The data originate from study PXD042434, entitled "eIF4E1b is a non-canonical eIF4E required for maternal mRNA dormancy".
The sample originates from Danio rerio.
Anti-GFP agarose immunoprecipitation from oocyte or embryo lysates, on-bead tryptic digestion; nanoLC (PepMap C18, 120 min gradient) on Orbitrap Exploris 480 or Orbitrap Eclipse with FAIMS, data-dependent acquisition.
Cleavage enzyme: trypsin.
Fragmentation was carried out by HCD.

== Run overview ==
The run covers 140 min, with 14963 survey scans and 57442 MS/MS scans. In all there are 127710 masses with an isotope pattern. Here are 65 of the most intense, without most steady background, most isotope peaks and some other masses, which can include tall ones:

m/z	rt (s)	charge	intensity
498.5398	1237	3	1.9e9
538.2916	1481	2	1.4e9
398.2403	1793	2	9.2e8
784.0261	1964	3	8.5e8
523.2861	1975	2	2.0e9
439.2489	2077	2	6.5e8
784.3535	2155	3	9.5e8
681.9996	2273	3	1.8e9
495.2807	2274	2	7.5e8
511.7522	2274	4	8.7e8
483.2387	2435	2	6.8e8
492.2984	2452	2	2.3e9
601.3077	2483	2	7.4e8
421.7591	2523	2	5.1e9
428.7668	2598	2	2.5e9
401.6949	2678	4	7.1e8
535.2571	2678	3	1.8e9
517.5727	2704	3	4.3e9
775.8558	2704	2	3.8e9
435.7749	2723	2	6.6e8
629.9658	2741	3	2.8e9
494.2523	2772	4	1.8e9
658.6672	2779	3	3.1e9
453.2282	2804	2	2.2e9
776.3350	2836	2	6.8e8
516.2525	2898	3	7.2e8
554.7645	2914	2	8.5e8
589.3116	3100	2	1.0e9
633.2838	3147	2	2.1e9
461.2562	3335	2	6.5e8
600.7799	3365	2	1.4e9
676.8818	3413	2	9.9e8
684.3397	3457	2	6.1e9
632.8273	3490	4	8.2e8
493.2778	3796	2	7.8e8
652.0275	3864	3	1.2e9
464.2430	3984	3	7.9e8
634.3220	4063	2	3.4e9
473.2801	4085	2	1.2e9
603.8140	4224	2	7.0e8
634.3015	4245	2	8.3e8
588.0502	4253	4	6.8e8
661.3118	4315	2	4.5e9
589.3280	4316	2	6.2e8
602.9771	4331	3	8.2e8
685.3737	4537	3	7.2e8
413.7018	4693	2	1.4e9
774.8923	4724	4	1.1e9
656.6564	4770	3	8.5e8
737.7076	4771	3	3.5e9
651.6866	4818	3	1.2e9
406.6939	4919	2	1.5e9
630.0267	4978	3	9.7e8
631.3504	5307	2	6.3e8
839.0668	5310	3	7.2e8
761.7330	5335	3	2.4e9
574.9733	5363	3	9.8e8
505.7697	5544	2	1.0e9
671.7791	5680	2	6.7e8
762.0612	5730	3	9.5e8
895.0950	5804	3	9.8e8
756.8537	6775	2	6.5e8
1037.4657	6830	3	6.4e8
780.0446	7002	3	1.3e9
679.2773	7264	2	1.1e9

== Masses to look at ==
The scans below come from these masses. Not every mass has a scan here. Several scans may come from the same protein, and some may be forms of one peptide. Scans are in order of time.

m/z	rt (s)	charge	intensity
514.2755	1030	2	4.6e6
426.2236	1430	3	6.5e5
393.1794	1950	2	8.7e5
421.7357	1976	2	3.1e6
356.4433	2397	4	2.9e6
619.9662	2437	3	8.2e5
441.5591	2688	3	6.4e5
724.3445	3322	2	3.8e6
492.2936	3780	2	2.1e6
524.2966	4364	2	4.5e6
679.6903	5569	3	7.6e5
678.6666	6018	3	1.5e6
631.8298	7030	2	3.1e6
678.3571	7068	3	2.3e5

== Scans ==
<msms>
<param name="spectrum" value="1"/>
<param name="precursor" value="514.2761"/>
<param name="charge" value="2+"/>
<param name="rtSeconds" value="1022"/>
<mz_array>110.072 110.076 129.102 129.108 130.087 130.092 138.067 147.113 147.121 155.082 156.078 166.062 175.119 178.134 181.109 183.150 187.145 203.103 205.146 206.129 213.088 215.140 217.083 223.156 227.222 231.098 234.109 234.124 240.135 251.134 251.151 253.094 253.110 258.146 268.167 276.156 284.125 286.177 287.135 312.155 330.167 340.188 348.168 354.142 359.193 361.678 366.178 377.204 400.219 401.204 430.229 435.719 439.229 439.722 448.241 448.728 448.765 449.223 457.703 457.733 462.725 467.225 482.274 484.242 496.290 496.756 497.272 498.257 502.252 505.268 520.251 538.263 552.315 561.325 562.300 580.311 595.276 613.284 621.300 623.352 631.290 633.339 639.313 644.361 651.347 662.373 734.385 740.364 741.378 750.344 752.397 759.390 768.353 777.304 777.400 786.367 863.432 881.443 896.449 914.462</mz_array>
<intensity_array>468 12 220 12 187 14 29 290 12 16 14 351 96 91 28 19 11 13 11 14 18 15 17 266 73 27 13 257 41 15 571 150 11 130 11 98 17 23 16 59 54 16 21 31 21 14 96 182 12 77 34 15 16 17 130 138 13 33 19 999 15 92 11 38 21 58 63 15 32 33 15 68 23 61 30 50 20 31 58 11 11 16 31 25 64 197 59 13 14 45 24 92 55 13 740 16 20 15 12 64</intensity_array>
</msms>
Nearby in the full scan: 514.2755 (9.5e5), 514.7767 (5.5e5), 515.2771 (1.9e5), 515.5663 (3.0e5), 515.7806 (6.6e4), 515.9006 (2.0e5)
Best hit: LHDTLATEK [very high, 99%]
Protein: Signal peptidase complex subunit 2 (spcs2, Q5BJI9)
Annotated peaks:
110.072 → Imm-H
129.102 → y1-H2O
130.087 → y1-NH3
147.113 → y1
187.145 → internal TL-CO
203.103 → internal TE-CO
213.088 → internal TE-H2O
215.140 → internal TL
217.083 → internal DT
223.156 → a2
231.098 → internal TE
251.151 → b2
253.094 → internal HD
258.146 → y2-H2O
268.167 → internal TLA-H2O
276.156 → y2
286.177 → internal TLA
312.155 → internal DTL-H2O
330.167 → internal DTL
348.168 → b3-H2O
354.142 → internal HDT
359.193 → y3-H2O
366.178 → b3
377.204 → y3
401.204 → internal DTLA
430.229 → y4-H2O
439.229 → a4
448.241 → y4
448.728 → y8-H2O^2
457.733 → y8^2
467.225 → b4
505.268 → precursor-H2O^2
552.315 → a5
561.325 → y5
562.300 → b5-H2O
580.311 → b5
623.352 → a6
633.339 → b6-H2O
644.361 → y6-H2O
651.347 → b6
662.373 → y6
734.385 → b7-H2O
752.397 → b7
759.390 → y7-H2O
777.400 → y7
863.432 → b8-H2O
881.443 → b8
896.449 → y8-H2O
914.462 → y8

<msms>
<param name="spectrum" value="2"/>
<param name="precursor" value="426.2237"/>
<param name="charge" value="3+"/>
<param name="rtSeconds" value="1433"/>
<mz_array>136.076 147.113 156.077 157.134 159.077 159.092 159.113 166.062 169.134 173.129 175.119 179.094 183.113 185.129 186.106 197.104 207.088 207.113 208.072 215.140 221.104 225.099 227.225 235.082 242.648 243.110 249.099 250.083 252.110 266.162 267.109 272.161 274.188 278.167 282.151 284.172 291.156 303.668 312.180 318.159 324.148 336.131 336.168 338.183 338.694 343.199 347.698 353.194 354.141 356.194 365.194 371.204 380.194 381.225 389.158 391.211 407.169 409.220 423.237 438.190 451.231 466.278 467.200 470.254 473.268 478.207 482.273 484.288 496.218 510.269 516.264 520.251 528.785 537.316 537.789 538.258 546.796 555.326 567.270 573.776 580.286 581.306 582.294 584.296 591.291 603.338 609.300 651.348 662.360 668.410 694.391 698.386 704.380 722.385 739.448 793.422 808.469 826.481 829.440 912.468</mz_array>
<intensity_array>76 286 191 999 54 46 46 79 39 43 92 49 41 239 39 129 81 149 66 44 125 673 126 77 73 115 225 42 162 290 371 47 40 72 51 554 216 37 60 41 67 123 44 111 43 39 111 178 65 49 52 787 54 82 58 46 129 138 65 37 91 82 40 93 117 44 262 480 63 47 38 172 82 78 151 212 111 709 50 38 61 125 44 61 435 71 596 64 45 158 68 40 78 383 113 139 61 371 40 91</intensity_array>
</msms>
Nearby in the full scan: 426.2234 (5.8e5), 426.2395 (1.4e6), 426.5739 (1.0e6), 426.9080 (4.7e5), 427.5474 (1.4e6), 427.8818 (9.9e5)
Best hit: INHSQLNWHK [high, 90%]
Protein: Calponin (cnn3a, Q7T303)
Annotated peaks:
147.113 → y1
159.092 → Imm-W
266.162 → y2-H2O
284.172 → y2
338.183 → b6-H2O^2
365.194 → b3
470.254 → y3
516.264 → y8-H2O^2
567.270 → y4-NH3
573.776 → y9-NH3^2
580.286 → b5
582.294 → y9^2
584.296 → y4
912.468 → y7
Probable co-eluting peptide: ALEHSALAISHK [z=3] - b2 185.129, y3 371.204, b4 451.231, y4 484.288, y5 555.326, b6 609.300, y6 668.410, b7 722.385, y7 739.448, b8 793.422, y8 826.481

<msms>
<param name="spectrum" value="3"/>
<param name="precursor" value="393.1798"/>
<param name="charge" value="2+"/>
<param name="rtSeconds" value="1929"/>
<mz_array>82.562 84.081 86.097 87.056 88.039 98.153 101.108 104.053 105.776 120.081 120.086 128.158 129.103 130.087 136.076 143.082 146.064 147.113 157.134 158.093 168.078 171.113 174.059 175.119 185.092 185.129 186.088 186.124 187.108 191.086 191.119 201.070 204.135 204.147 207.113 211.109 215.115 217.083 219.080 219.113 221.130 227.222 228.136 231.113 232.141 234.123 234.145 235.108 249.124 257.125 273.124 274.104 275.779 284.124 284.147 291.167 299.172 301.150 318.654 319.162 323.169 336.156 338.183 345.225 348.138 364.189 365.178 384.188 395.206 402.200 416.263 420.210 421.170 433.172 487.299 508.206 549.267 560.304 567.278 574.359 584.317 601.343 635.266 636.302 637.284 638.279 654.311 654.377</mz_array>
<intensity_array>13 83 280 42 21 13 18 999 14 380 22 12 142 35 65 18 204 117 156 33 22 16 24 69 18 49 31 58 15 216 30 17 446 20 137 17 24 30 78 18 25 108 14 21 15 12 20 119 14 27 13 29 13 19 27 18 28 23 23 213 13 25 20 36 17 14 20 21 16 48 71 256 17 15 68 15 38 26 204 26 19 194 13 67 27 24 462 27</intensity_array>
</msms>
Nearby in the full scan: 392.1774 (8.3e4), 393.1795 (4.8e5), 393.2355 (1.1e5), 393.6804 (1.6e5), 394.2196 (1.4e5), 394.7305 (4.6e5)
Best hit: MSFTDGK [very high, 98%]
Protein: Signal peptidase complex subunit 2 (spcs2, Q5BJI9)
Annotated peaks:
84.081 → Imm-K-NH3
88.039 → Imm-D
101.108 → Imm-K
104.053 → Imm-M
120.081 → Imm-F
129.103 → y1-H2O
130.087 → y1-NH3
147.113 → y1
186.124 → y2-H2O
187.108 → y2-NH3
191.086 → a2
201.070 → b2-H2O
204.135 → y2
207.113 → internal SF-CO
217.083 → internal TD
219.080 → b2
221.130 → internal FT-CO
231.113 → internal FT-H2O
235.108 → internal SF
249.124 → internal FT
274.104 → internal TDG
284.147 → y5^2
301.150 → y3-H2O
318.654 → y6-H2O^2
319.162 → y3
336.156 → internal SFT
348.138 → b3-H2O
402.200 → y4-H2O
420.210 → y4
421.170 → internal FTDG
549.267 → y5-H2O
567.278 → y5
636.302 → y6-H2O
637.284 → y6-NH3
654.311 → y6

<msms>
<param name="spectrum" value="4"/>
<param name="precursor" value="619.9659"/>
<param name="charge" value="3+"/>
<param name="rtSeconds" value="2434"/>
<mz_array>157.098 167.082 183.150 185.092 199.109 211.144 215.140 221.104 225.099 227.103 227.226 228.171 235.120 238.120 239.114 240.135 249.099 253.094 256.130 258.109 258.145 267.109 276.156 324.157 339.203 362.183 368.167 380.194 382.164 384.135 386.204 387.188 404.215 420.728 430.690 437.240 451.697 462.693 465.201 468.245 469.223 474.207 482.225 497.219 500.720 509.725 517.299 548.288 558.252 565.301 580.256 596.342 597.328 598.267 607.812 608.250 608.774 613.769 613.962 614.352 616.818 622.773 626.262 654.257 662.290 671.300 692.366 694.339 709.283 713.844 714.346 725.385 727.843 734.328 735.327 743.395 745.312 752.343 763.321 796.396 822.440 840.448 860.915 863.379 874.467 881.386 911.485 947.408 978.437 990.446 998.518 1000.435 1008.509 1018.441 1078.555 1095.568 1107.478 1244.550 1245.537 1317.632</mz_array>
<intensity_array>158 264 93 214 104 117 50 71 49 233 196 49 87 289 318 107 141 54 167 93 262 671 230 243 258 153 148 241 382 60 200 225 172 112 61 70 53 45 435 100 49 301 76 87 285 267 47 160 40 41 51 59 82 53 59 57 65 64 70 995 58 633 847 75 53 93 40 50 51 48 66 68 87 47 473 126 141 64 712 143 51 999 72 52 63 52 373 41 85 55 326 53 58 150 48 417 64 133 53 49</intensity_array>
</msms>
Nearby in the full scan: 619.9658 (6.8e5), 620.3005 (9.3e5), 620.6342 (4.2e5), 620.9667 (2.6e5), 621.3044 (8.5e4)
Best hit: HEIMDHPSAPEPLQEK [very high, 99%]
Protein: GATOR2 complex protein WDR24 (wdr24, Q7ZVL2)
Annotated peaks:
157.098 → internal PS-CO
167.082 → internal PS-H2O
183.150 → internal PL-CO
185.092 → internal PS
199.109 → internal PE-CO
211.144 → internal PL
225.099 → internal DH-CO
227.103 → internal PE
235.120 → internal HP
238.120 → internal PSA-H2O
239.114 → a2
249.099 → b2-H2O
253.094 → internal DH
256.130 → internal PSA
258.109 → internal QE
258.145 → y2-H2O
267.109 → b2
276.156 → y2
324.157 → internal PEP
339.203 → internal PLQ
362.183 → b3-H2O
380.194 → b3
382.164 → b6^2
384.135 → internal MDH
386.204 → y3-H2O
387.188 → y3-NH3
404.215 → y3
420.728 → y7^2
430.690 → b7^2
437.240 → internal PEPL
465.201 → b8-H2O^2
468.245 → internal EPLQ
474.207 → b8^2
482.225 → internal PSAPE
497.219 → internal IMDH
500.720 → b9-H2O^2
509.725 → b9^2
517.299 → y4
548.288 → y10^2
558.252 → b10^2
565.301 → internal PEPLQ
596.342 → y5-H2O
597.328 → y5-NH3
598.267 → a5
607.812 → y11-H2O^2
608.250 → b5-H2O
613.769 → b11-H2O^2
613.962 → precursor-H2O^3
614.352 → y5
616.818 → y11^2
622.773 → b11^2
626.262 → b5
662.290 → b12-H2O^2
671.300 → b12^2
694.339 → internal PEPLQE
725.385 → y6-H2O
727.843 → b13^2
735.327 → a6
743.395 → y6
745.312 → b6-H2O
763.321 → b6
796.396 → y14^2
822.440 → y7-H2O
840.448 → y7
860.915 → y15^2
911.485 → y8
947.408 → b8
990.446 → a9
998.518 → y9
1000.435 → b9-H2O
1018.441 → b9
1095.568 → y10
1244.550 → b11

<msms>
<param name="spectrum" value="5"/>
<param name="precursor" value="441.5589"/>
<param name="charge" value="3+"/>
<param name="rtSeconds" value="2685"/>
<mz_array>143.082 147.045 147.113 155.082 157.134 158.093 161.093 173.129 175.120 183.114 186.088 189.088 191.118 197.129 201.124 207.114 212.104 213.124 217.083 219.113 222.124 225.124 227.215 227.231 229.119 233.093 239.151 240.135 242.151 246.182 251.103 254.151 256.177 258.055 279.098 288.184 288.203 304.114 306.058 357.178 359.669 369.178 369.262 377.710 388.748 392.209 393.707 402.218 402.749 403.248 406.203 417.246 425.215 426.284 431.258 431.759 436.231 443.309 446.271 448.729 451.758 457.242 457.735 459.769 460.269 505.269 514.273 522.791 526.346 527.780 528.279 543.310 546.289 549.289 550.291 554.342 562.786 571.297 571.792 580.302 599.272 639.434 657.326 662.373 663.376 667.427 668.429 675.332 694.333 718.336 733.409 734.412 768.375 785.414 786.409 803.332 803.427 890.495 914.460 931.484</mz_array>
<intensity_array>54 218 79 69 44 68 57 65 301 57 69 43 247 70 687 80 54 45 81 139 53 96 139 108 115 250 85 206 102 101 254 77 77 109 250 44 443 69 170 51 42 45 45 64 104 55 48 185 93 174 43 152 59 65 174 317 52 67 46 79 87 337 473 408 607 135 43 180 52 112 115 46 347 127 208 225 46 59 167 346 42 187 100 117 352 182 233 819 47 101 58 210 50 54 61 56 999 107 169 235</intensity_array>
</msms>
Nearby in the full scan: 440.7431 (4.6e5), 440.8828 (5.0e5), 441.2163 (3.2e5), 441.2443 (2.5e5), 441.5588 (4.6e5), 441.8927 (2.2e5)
Best hit: YDLQKEEELR [very high, 99%]
Protein: Calponin (cnn3a, Q7T303)
Annotated peaks:
158.093 → y1-NH3
175.120 → y1
251.103 → a2
279.098 → b2
288.203 → y2
357.178 → internal DLQ
393.707 → y6-NH3^2
402.218 → y6^2
417.246 → y3
457.242 → y7-H2O^2
457.735 → y7-NH3^2
514.273 → y8-NH3^2
522.791 → y8^2
528.279 → y4-H2O
546.289 → y4
571.297 → y9-H2O^2
571.792 → y9-NH3^2
580.302 → y9^2
657.326 → y5-H2O
675.332 → y5
785.414 → y6-H2O
803.427 → y6
914.460 → y7-NH3
931.484 → y7

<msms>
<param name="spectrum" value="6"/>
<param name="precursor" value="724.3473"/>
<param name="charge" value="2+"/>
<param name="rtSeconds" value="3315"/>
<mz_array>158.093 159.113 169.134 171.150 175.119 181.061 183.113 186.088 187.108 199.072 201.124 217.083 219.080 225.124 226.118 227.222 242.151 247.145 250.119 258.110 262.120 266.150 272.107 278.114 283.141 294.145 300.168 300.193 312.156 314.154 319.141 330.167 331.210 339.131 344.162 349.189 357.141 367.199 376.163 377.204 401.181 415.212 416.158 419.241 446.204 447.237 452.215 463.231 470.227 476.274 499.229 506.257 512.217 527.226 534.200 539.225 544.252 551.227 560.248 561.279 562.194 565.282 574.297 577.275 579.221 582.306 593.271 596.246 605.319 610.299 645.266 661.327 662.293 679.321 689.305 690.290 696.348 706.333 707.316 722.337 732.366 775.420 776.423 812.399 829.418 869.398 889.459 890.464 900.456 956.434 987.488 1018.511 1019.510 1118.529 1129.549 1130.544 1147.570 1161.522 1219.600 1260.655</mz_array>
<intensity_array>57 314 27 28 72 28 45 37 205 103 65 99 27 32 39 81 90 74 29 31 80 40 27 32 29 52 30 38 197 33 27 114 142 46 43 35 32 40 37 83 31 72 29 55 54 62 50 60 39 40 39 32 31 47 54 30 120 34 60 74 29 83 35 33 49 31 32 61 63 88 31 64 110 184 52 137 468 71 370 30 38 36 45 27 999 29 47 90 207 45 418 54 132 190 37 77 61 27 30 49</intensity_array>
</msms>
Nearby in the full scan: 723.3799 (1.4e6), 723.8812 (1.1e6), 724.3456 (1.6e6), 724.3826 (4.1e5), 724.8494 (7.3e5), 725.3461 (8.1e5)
Best hit: ESLMSAPASAGDVGR [very high, 99%]
Protein: GATOR2 complex protein WDR24 (wdr24, Q7ZVL2)
Annotated peaks:
158.093 → y1-NH3
175.119 → y1
199.072 → b2-H2O
217.083 → b2
312.156 → b3-H2O
330.167 → b3
331.210 → y3
415.212 → y9^2
574.297 → y6
661.327 → y7
732.366 → y8
812.399 → y9-NH3
829.418 → y9
900.456 → y10
987.488 → y11
1118.529 → y12
Probable co-eluting peptide: SVLQENGIEVTEK [z=2] - b2 187.108, b3 300.193, y3 377.204, y4 476.274, y5 605.319, y7 775.420, y8 889.459, y9 1018.511

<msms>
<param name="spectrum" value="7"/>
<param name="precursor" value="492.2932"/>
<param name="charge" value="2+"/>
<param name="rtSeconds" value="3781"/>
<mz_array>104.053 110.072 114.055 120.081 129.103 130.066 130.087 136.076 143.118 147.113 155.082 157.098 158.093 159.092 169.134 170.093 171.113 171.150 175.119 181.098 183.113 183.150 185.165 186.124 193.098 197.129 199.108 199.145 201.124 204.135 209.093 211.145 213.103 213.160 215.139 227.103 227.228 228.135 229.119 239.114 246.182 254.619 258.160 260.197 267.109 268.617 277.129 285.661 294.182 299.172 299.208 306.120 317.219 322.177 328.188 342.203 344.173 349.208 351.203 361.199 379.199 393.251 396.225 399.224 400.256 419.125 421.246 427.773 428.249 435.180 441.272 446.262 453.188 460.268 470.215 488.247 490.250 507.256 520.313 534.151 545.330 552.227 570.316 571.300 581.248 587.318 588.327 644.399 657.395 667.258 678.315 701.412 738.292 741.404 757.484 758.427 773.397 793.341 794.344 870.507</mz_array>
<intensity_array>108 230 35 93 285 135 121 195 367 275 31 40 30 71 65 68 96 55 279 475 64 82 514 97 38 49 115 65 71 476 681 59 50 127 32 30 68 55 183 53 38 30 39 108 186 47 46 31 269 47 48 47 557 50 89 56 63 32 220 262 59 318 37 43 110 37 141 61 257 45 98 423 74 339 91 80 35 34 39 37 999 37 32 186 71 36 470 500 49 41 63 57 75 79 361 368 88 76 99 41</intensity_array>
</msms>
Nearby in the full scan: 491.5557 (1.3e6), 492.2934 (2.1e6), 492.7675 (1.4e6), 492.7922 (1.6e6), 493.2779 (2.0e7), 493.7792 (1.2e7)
Best hit: EPLVVELGK [very high, 99%]
Protein: peptidylprolyl isomerase (fkbp11, Q7ZZA3)
Annotated peaks:
129.103 → y1-H2O
130.087 → y1-NH3
147.113 → y1
186.124 → y2-H2O
199.108 → a2
204.135 → y2
209.093 → b2-H2O
227.103 → b2
299.208 → y3-H2O
317.219 → y3
322.177 → b3-H2O
328.188 → internal VVE
342.203 → internal VEL
399.224 → internal VELG
421.246 → b4-H2O
427.773 → y8^2
428.249 → y4-H2O
441.272 → internal LVVE
446.262 → y4
520.313 → b5-H2O
545.330 → y5
644.399 → y6
757.484 → y7

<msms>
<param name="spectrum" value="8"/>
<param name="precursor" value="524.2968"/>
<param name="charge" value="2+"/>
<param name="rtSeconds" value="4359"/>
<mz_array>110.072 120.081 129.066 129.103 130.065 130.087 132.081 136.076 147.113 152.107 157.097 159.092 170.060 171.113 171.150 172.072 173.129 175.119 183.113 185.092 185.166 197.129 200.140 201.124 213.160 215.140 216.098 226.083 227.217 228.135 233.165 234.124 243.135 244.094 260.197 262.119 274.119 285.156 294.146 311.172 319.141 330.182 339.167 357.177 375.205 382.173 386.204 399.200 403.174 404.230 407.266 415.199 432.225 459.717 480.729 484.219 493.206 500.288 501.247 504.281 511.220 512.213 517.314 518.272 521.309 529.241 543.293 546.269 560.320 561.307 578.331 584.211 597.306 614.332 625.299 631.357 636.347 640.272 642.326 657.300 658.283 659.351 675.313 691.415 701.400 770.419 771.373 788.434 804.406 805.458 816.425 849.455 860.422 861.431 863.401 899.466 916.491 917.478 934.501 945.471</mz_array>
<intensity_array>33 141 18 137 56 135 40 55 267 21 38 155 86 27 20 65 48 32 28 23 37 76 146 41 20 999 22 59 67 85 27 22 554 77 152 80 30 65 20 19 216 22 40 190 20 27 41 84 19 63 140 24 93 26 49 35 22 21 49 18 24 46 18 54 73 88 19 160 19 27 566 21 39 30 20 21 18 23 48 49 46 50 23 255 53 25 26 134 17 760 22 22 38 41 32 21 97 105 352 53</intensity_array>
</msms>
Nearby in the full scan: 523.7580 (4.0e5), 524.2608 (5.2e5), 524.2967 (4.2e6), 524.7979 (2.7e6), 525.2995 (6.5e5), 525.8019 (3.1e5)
Best hit: LENLGNFIK [very high, 99%]
Protein: Calponin (cnn3a, Q7T303)
Annotated peaks:
120.081 → Imm-F
129.103 → y1-H2O
130.087 → y1-NH3
147.113 → y1
171.113 → internal LG
172.072 → internal GN
200.140 → internal NL-CO
215.140 → a2
216.098 → internal EN-CO
226.083 → internal EN-H2O
228.135 → internal NL
234.124 → internal NF-CO
243.135 → b2
244.094 → internal EN
260.197 → y2
262.119 → internal NF
285.156 → internal NLG
319.141 → internal GNF
339.167 → b3-H2O
357.177 → b3
375.205 → internal NFI
399.200 → internal NLGN
407.266 → y3
432.225 → internal LGNF
504.281 → y4-NH3
521.309 → y4
561.307 → y5-NH3
578.331 → y5
691.415 → y6
771.373 → b7-NH3
788.434 → y7-NH3
805.458 → y7
916.491 → y8-H2O
917.478 → y8-NH3
934.501 → y8

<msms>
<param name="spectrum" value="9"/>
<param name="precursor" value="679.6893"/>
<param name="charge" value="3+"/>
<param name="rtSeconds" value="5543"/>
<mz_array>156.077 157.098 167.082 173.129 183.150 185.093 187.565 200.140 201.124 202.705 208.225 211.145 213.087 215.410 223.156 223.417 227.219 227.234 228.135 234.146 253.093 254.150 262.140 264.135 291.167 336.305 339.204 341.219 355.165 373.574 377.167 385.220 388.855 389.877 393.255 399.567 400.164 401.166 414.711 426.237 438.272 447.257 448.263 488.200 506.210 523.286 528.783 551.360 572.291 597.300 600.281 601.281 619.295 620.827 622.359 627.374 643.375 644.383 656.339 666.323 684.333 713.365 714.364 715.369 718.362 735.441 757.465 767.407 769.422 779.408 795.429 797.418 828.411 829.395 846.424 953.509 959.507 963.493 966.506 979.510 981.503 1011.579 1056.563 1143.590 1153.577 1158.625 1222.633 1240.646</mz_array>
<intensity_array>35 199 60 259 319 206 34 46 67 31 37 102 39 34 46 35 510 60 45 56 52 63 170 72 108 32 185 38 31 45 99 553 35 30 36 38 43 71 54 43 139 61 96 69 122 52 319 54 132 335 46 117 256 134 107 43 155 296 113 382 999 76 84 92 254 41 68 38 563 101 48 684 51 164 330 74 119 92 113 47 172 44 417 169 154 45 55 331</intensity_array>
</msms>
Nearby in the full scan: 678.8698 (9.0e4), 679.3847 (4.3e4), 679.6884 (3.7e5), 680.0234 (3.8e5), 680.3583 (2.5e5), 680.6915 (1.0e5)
Best hit: RLDPDSIPSPIQVIEDDK [very high, 99%]
Protein: Protein transport protein Sec24C isoform X3 (sec24c, A0A8M2B375)
Annotated peaks:
157.098 → internal PS-CO
167.082 → internal PS-H2O
173.129 → internal SI-CO
183.150 → internal IP-CO
185.093 → internal PS
200.140 → internal QV-CO
201.124 → internal SI
211.145 → internal IP
213.087 → internal DP
228.135 → internal QV
262.140 → y2
339.204 → internal PIQ
341.219 → internal IQV
377.167 → y3
385.220 → b3
414.711 → y7-H2O^2
426.237 → internal SPIQ
438.272 → internal PIQV
488.200 → y4-H2O
506.210 → y4
523.286 → internal PSPIQ
528.783 → y9^2
551.360 → internal PIQVI
597.300 → b5
601.281 → y5-H2O
619.295 → y5
620.827 → y11^2
622.359 → internal PSPIQV
656.339 → a6
666.323 → b6-H2O
684.333 → b6
718.362 → y6
769.422 → a7
779.408 → b7-H2O
797.418 → b7
828.411 → y7-H2O
829.395 → y7-NH3
846.424 → y7
953.509 → a9
959.507 → y8
963.493 → b9-H2O
981.503 → b9
1056.563 → y9
1143.590 → y10
1222.633 → y11-H2O
1240.646 → y11

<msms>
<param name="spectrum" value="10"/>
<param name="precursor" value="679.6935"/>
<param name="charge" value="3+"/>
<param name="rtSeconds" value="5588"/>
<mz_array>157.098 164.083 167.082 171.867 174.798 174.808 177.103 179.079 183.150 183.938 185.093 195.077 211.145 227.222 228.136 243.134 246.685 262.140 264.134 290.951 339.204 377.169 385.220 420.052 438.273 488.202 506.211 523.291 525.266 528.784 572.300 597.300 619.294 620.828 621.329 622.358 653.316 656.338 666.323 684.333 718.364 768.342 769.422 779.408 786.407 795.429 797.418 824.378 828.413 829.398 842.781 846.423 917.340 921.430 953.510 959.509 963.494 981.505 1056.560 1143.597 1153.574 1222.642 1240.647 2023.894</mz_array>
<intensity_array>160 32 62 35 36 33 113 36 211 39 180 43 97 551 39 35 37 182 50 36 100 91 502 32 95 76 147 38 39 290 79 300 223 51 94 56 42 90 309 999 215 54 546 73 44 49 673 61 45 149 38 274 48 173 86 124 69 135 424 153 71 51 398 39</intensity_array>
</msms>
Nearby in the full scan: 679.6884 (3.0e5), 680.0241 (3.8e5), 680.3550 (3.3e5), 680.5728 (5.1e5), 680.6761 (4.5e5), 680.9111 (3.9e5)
Same precursor as scan 9. Recurring here: scan 9's y6, y7, y8, y9, y9^2, y10, y11 and y11^2.
Best hit: RLDPDSIPSPIQVIEDDK [high, 90%]
Protein: Protein transport protein Sec24C isoform X3 (sec24c, A0A8M2B375)
Annotated peaks:
157.098 → internal PS-CO
167.082 → internal PS-H2O
183.150 → internal IP-CO
185.093 → internal PS
211.145 → internal IP
228.136 → internal QV
243.134 → internal IE
262.140 → y2
339.204 → internal PIQ
377.169 → y3
385.220 → b3
438.273 → internal PIQV
488.202 → y4-H2O
506.211 → y4
523.291 → internal PSPIQ
528.784 → y9^2
572.300 → y10^2
597.300 → b5
619.294 → y5
620.828 → y11^2
622.358 → internal PSPIQV
656.338 → a6
666.323 → b6-H2O
684.333 → b6
718.364 → y6
769.422 → a7
779.408 → b7-H2O
797.418 → b7
828.413 → y7-H2O
829.398 → y7-NH3
846.423 → y7
953.510 → a9
959.509 → y8
963.494 → b9-H2O
981.505 → b9
1056.560 → y9
1143.597 → y10
1222.642 → y11-H2O
1240.647 → y11

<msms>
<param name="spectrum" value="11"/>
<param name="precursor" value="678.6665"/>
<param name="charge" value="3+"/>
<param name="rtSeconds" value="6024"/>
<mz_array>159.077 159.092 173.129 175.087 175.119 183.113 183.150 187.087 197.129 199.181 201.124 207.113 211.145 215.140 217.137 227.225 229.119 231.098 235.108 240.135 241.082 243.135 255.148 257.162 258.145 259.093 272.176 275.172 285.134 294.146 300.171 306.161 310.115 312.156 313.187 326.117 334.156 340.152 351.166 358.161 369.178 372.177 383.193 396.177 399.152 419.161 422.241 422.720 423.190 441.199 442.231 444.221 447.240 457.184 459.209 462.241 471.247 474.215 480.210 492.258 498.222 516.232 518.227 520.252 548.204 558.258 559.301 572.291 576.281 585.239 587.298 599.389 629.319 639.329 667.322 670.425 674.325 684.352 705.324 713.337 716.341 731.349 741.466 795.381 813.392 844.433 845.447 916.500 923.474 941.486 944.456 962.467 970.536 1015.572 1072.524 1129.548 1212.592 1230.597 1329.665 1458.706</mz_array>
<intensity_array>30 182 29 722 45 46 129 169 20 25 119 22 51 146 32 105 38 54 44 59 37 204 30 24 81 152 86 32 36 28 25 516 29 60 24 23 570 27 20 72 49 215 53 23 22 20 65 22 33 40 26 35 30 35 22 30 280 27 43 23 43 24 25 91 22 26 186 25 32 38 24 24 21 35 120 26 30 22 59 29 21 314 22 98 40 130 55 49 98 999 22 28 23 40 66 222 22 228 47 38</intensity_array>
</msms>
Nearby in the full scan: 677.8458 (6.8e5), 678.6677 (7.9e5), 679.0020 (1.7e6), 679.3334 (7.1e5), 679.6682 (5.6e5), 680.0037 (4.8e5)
Best hit: FWIEEVTGMPIGDHFQK [very high, 99%]
Protein: Calponin (cnn3a, Q7T303)
Annotated peaks:
159.077 → internal TG
159.092 → Imm-W
173.129 → internal VT-CO
183.113 → internal VT-H2O
183.150 → internal PI-CO
201.124 → internal VT
211.145 → internal PI
215.140 → internal IE-CO
229.119 → internal EV
231.098 → internal EE-CO
241.082 → internal EE-H2O
243.135 → internal IE
257.162 → y2-H2O
258.145 → y2-NH3
259.093 → internal EE
272.176 → internal WI-CO
275.172 → y2
285.134 → internal HF
300.171 → internal WI
306.161 → a2
310.115 → internal GDH
334.156 → b2
340.152 → internal EEV-H2O
358.161 → internal EEV
372.177 → internal IEE
383.193 → internal PIGD
422.241 → y3
422.720 → y7^2
447.240 → b3
457.184 → internal GDHF
459.209 → internal EEVT
462.241 → y8-H2O^2
471.247 → y8^2
520.252 → internal PIGDH
558.258 → internal WIEE
559.301 → y4
576.281 → b4
667.322 → internal PIGDHF
674.325 → y5
705.324 → b5
713.337 → y6-H2O
731.349 → y6
844.433 → y7
923.474 → y8-H2O
941.486 → y8
962.467 → b8
1072.524 → y9
1129.548 → y10
1212.592 → y11-H2O
1230.597 → y11
1329.665 → y12
1458.706 → y13

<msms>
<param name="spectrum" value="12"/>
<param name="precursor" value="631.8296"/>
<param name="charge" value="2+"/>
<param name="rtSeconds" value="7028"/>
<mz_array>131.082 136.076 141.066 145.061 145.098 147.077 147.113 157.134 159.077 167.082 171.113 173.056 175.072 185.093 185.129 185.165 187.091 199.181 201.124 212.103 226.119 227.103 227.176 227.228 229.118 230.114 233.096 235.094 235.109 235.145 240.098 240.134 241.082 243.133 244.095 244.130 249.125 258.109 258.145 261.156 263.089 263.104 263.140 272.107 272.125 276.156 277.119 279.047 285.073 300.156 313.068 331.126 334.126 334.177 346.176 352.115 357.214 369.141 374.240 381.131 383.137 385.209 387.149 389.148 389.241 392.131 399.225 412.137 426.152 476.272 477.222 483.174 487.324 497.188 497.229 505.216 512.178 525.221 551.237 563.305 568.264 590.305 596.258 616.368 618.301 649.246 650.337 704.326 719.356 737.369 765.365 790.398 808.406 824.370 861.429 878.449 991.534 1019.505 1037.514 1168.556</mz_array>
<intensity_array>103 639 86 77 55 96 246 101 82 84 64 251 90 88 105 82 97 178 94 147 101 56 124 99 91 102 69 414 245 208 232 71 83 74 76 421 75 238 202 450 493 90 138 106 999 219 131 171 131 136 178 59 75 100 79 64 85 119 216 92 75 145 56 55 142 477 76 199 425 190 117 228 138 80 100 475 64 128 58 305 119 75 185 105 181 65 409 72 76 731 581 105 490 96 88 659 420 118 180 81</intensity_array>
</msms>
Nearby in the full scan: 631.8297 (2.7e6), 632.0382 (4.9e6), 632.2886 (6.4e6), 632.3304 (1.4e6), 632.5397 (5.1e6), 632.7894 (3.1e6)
Best hit: DGVILC[+45.9877]ELINK [high, 90%]
Protein: Calponin (cnn3a, Q7T303)
Annotated peaks:
145.061 → a2
147.113 → y1
173.056 → b2
244.130 → a3
261.156 → y2
272.125 → b3
357.214 → y3-NH3
374.240 → y3
385.209 → b4
392.131 → internal LC[+45.9877]E
487.324 → y4
505.216 → internal ILC[+45.9877]E
616.368 → y5
765.365 → y6
861.429 → y7-NH3
878.449 → y7
991.534 → y8

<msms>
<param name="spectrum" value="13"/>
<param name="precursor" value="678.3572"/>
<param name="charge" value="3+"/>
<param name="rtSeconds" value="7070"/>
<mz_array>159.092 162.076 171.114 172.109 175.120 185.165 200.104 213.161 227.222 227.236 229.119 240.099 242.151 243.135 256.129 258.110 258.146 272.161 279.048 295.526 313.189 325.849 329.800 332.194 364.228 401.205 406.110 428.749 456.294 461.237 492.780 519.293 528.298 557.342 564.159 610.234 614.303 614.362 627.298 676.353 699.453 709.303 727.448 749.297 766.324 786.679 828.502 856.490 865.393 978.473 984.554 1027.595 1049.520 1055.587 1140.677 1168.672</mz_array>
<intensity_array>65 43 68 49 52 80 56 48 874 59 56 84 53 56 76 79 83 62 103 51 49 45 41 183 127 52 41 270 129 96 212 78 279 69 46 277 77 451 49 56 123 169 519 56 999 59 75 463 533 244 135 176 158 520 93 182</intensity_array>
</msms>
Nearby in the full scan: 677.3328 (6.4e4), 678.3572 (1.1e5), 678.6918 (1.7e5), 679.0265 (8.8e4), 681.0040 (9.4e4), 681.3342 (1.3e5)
Best hit: RSVITGLEQALVGVC[+45.9877]EGQK [high, 90%]
Protein: peptidylprolyl isomerase (fkbp11, Q7ZZA3)
Annotated peaks:
171.114 → internal GL
172.109 → b3^2
185.165 → internal VI-CO
200.104 → internal QA
213.161 → internal VI
240.099 → internal EQ-H2O
243.135 → internal LE
258.110 → internal EQ
258.146 → y2-NH3
272.161 → internal ITG
279.048 → internal C[+45.9877]E
313.189 → internal QAL
332.194 → y3
364.228 → b7^2
401.205 → internal TGLE
428.749 → b8^2
456.294 → b4
461.237 → y4
492.780 → b9^2
519.293 → b10-H2O^2
528.298 → b10^2
557.342 → b5
610.234 → y5
614.362 → b6
699.453 → a7
709.303 → y6
727.448 → b7
749.297 → y7-NH3
766.324 → y7
856.490 → b8
865.393 → y8
978.473 → y9
984.554 → b9
1027.595 → a10
1049.520 → y10
1055.587 → b10
1140.677 → a11
1168.672 → b11

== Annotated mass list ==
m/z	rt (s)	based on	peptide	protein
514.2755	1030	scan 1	LHDTLATEK	spcs2
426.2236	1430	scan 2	INHSQLNWHK	cnn3a
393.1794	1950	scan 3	MSFTDGK	spcs2
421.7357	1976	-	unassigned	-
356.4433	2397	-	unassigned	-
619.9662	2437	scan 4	HEIMDHPSAPEPLQEK	wdr24
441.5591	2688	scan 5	YDLQKEEELR	cnn3a
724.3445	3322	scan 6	ESLMSAPASAGDVGR	wdr24
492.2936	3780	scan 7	EPLVVELGK	fkbp11
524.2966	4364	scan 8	LENLGNFIK	cnn3a
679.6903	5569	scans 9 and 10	RLDPDSIPSPIQVIEDDK	sec24c
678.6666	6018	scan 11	FWIEEVTGMPIGDHFQK	cnn3a
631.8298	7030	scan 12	DGVILC[+45.9877]ELINK	cnn3a
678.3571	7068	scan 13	RSVITGLEQALVGVC[+45.9877]EGQK	fkbp11

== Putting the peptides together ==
- Scans 1 and 3: 2 peptides of Signal peptidase complex subunit 2 (spcs2, Q5BJI9). These scans cover residues 149-155 and 190-198 of its 201 residues.
- Scans 2, 5, 8, 11 and 12: 5 peptides of Calponin (cnn3a, Q7T303). These scans cover residues 24-50, 54-64 and 73-91 of its 329 residues.
- Scans 4 and 6: 2 peptides of GATOR2 complex protein WDR24 (wdr24, Q7ZVL2). These scans cover residues 351-365 and 566-581 of its 779 residues.
- Scans 7 and 13: 2 peptides of peptidylprolyl isomerase (fkbp11, Q7ZZA3). These scans cover residues 75-102 of its 192 residues.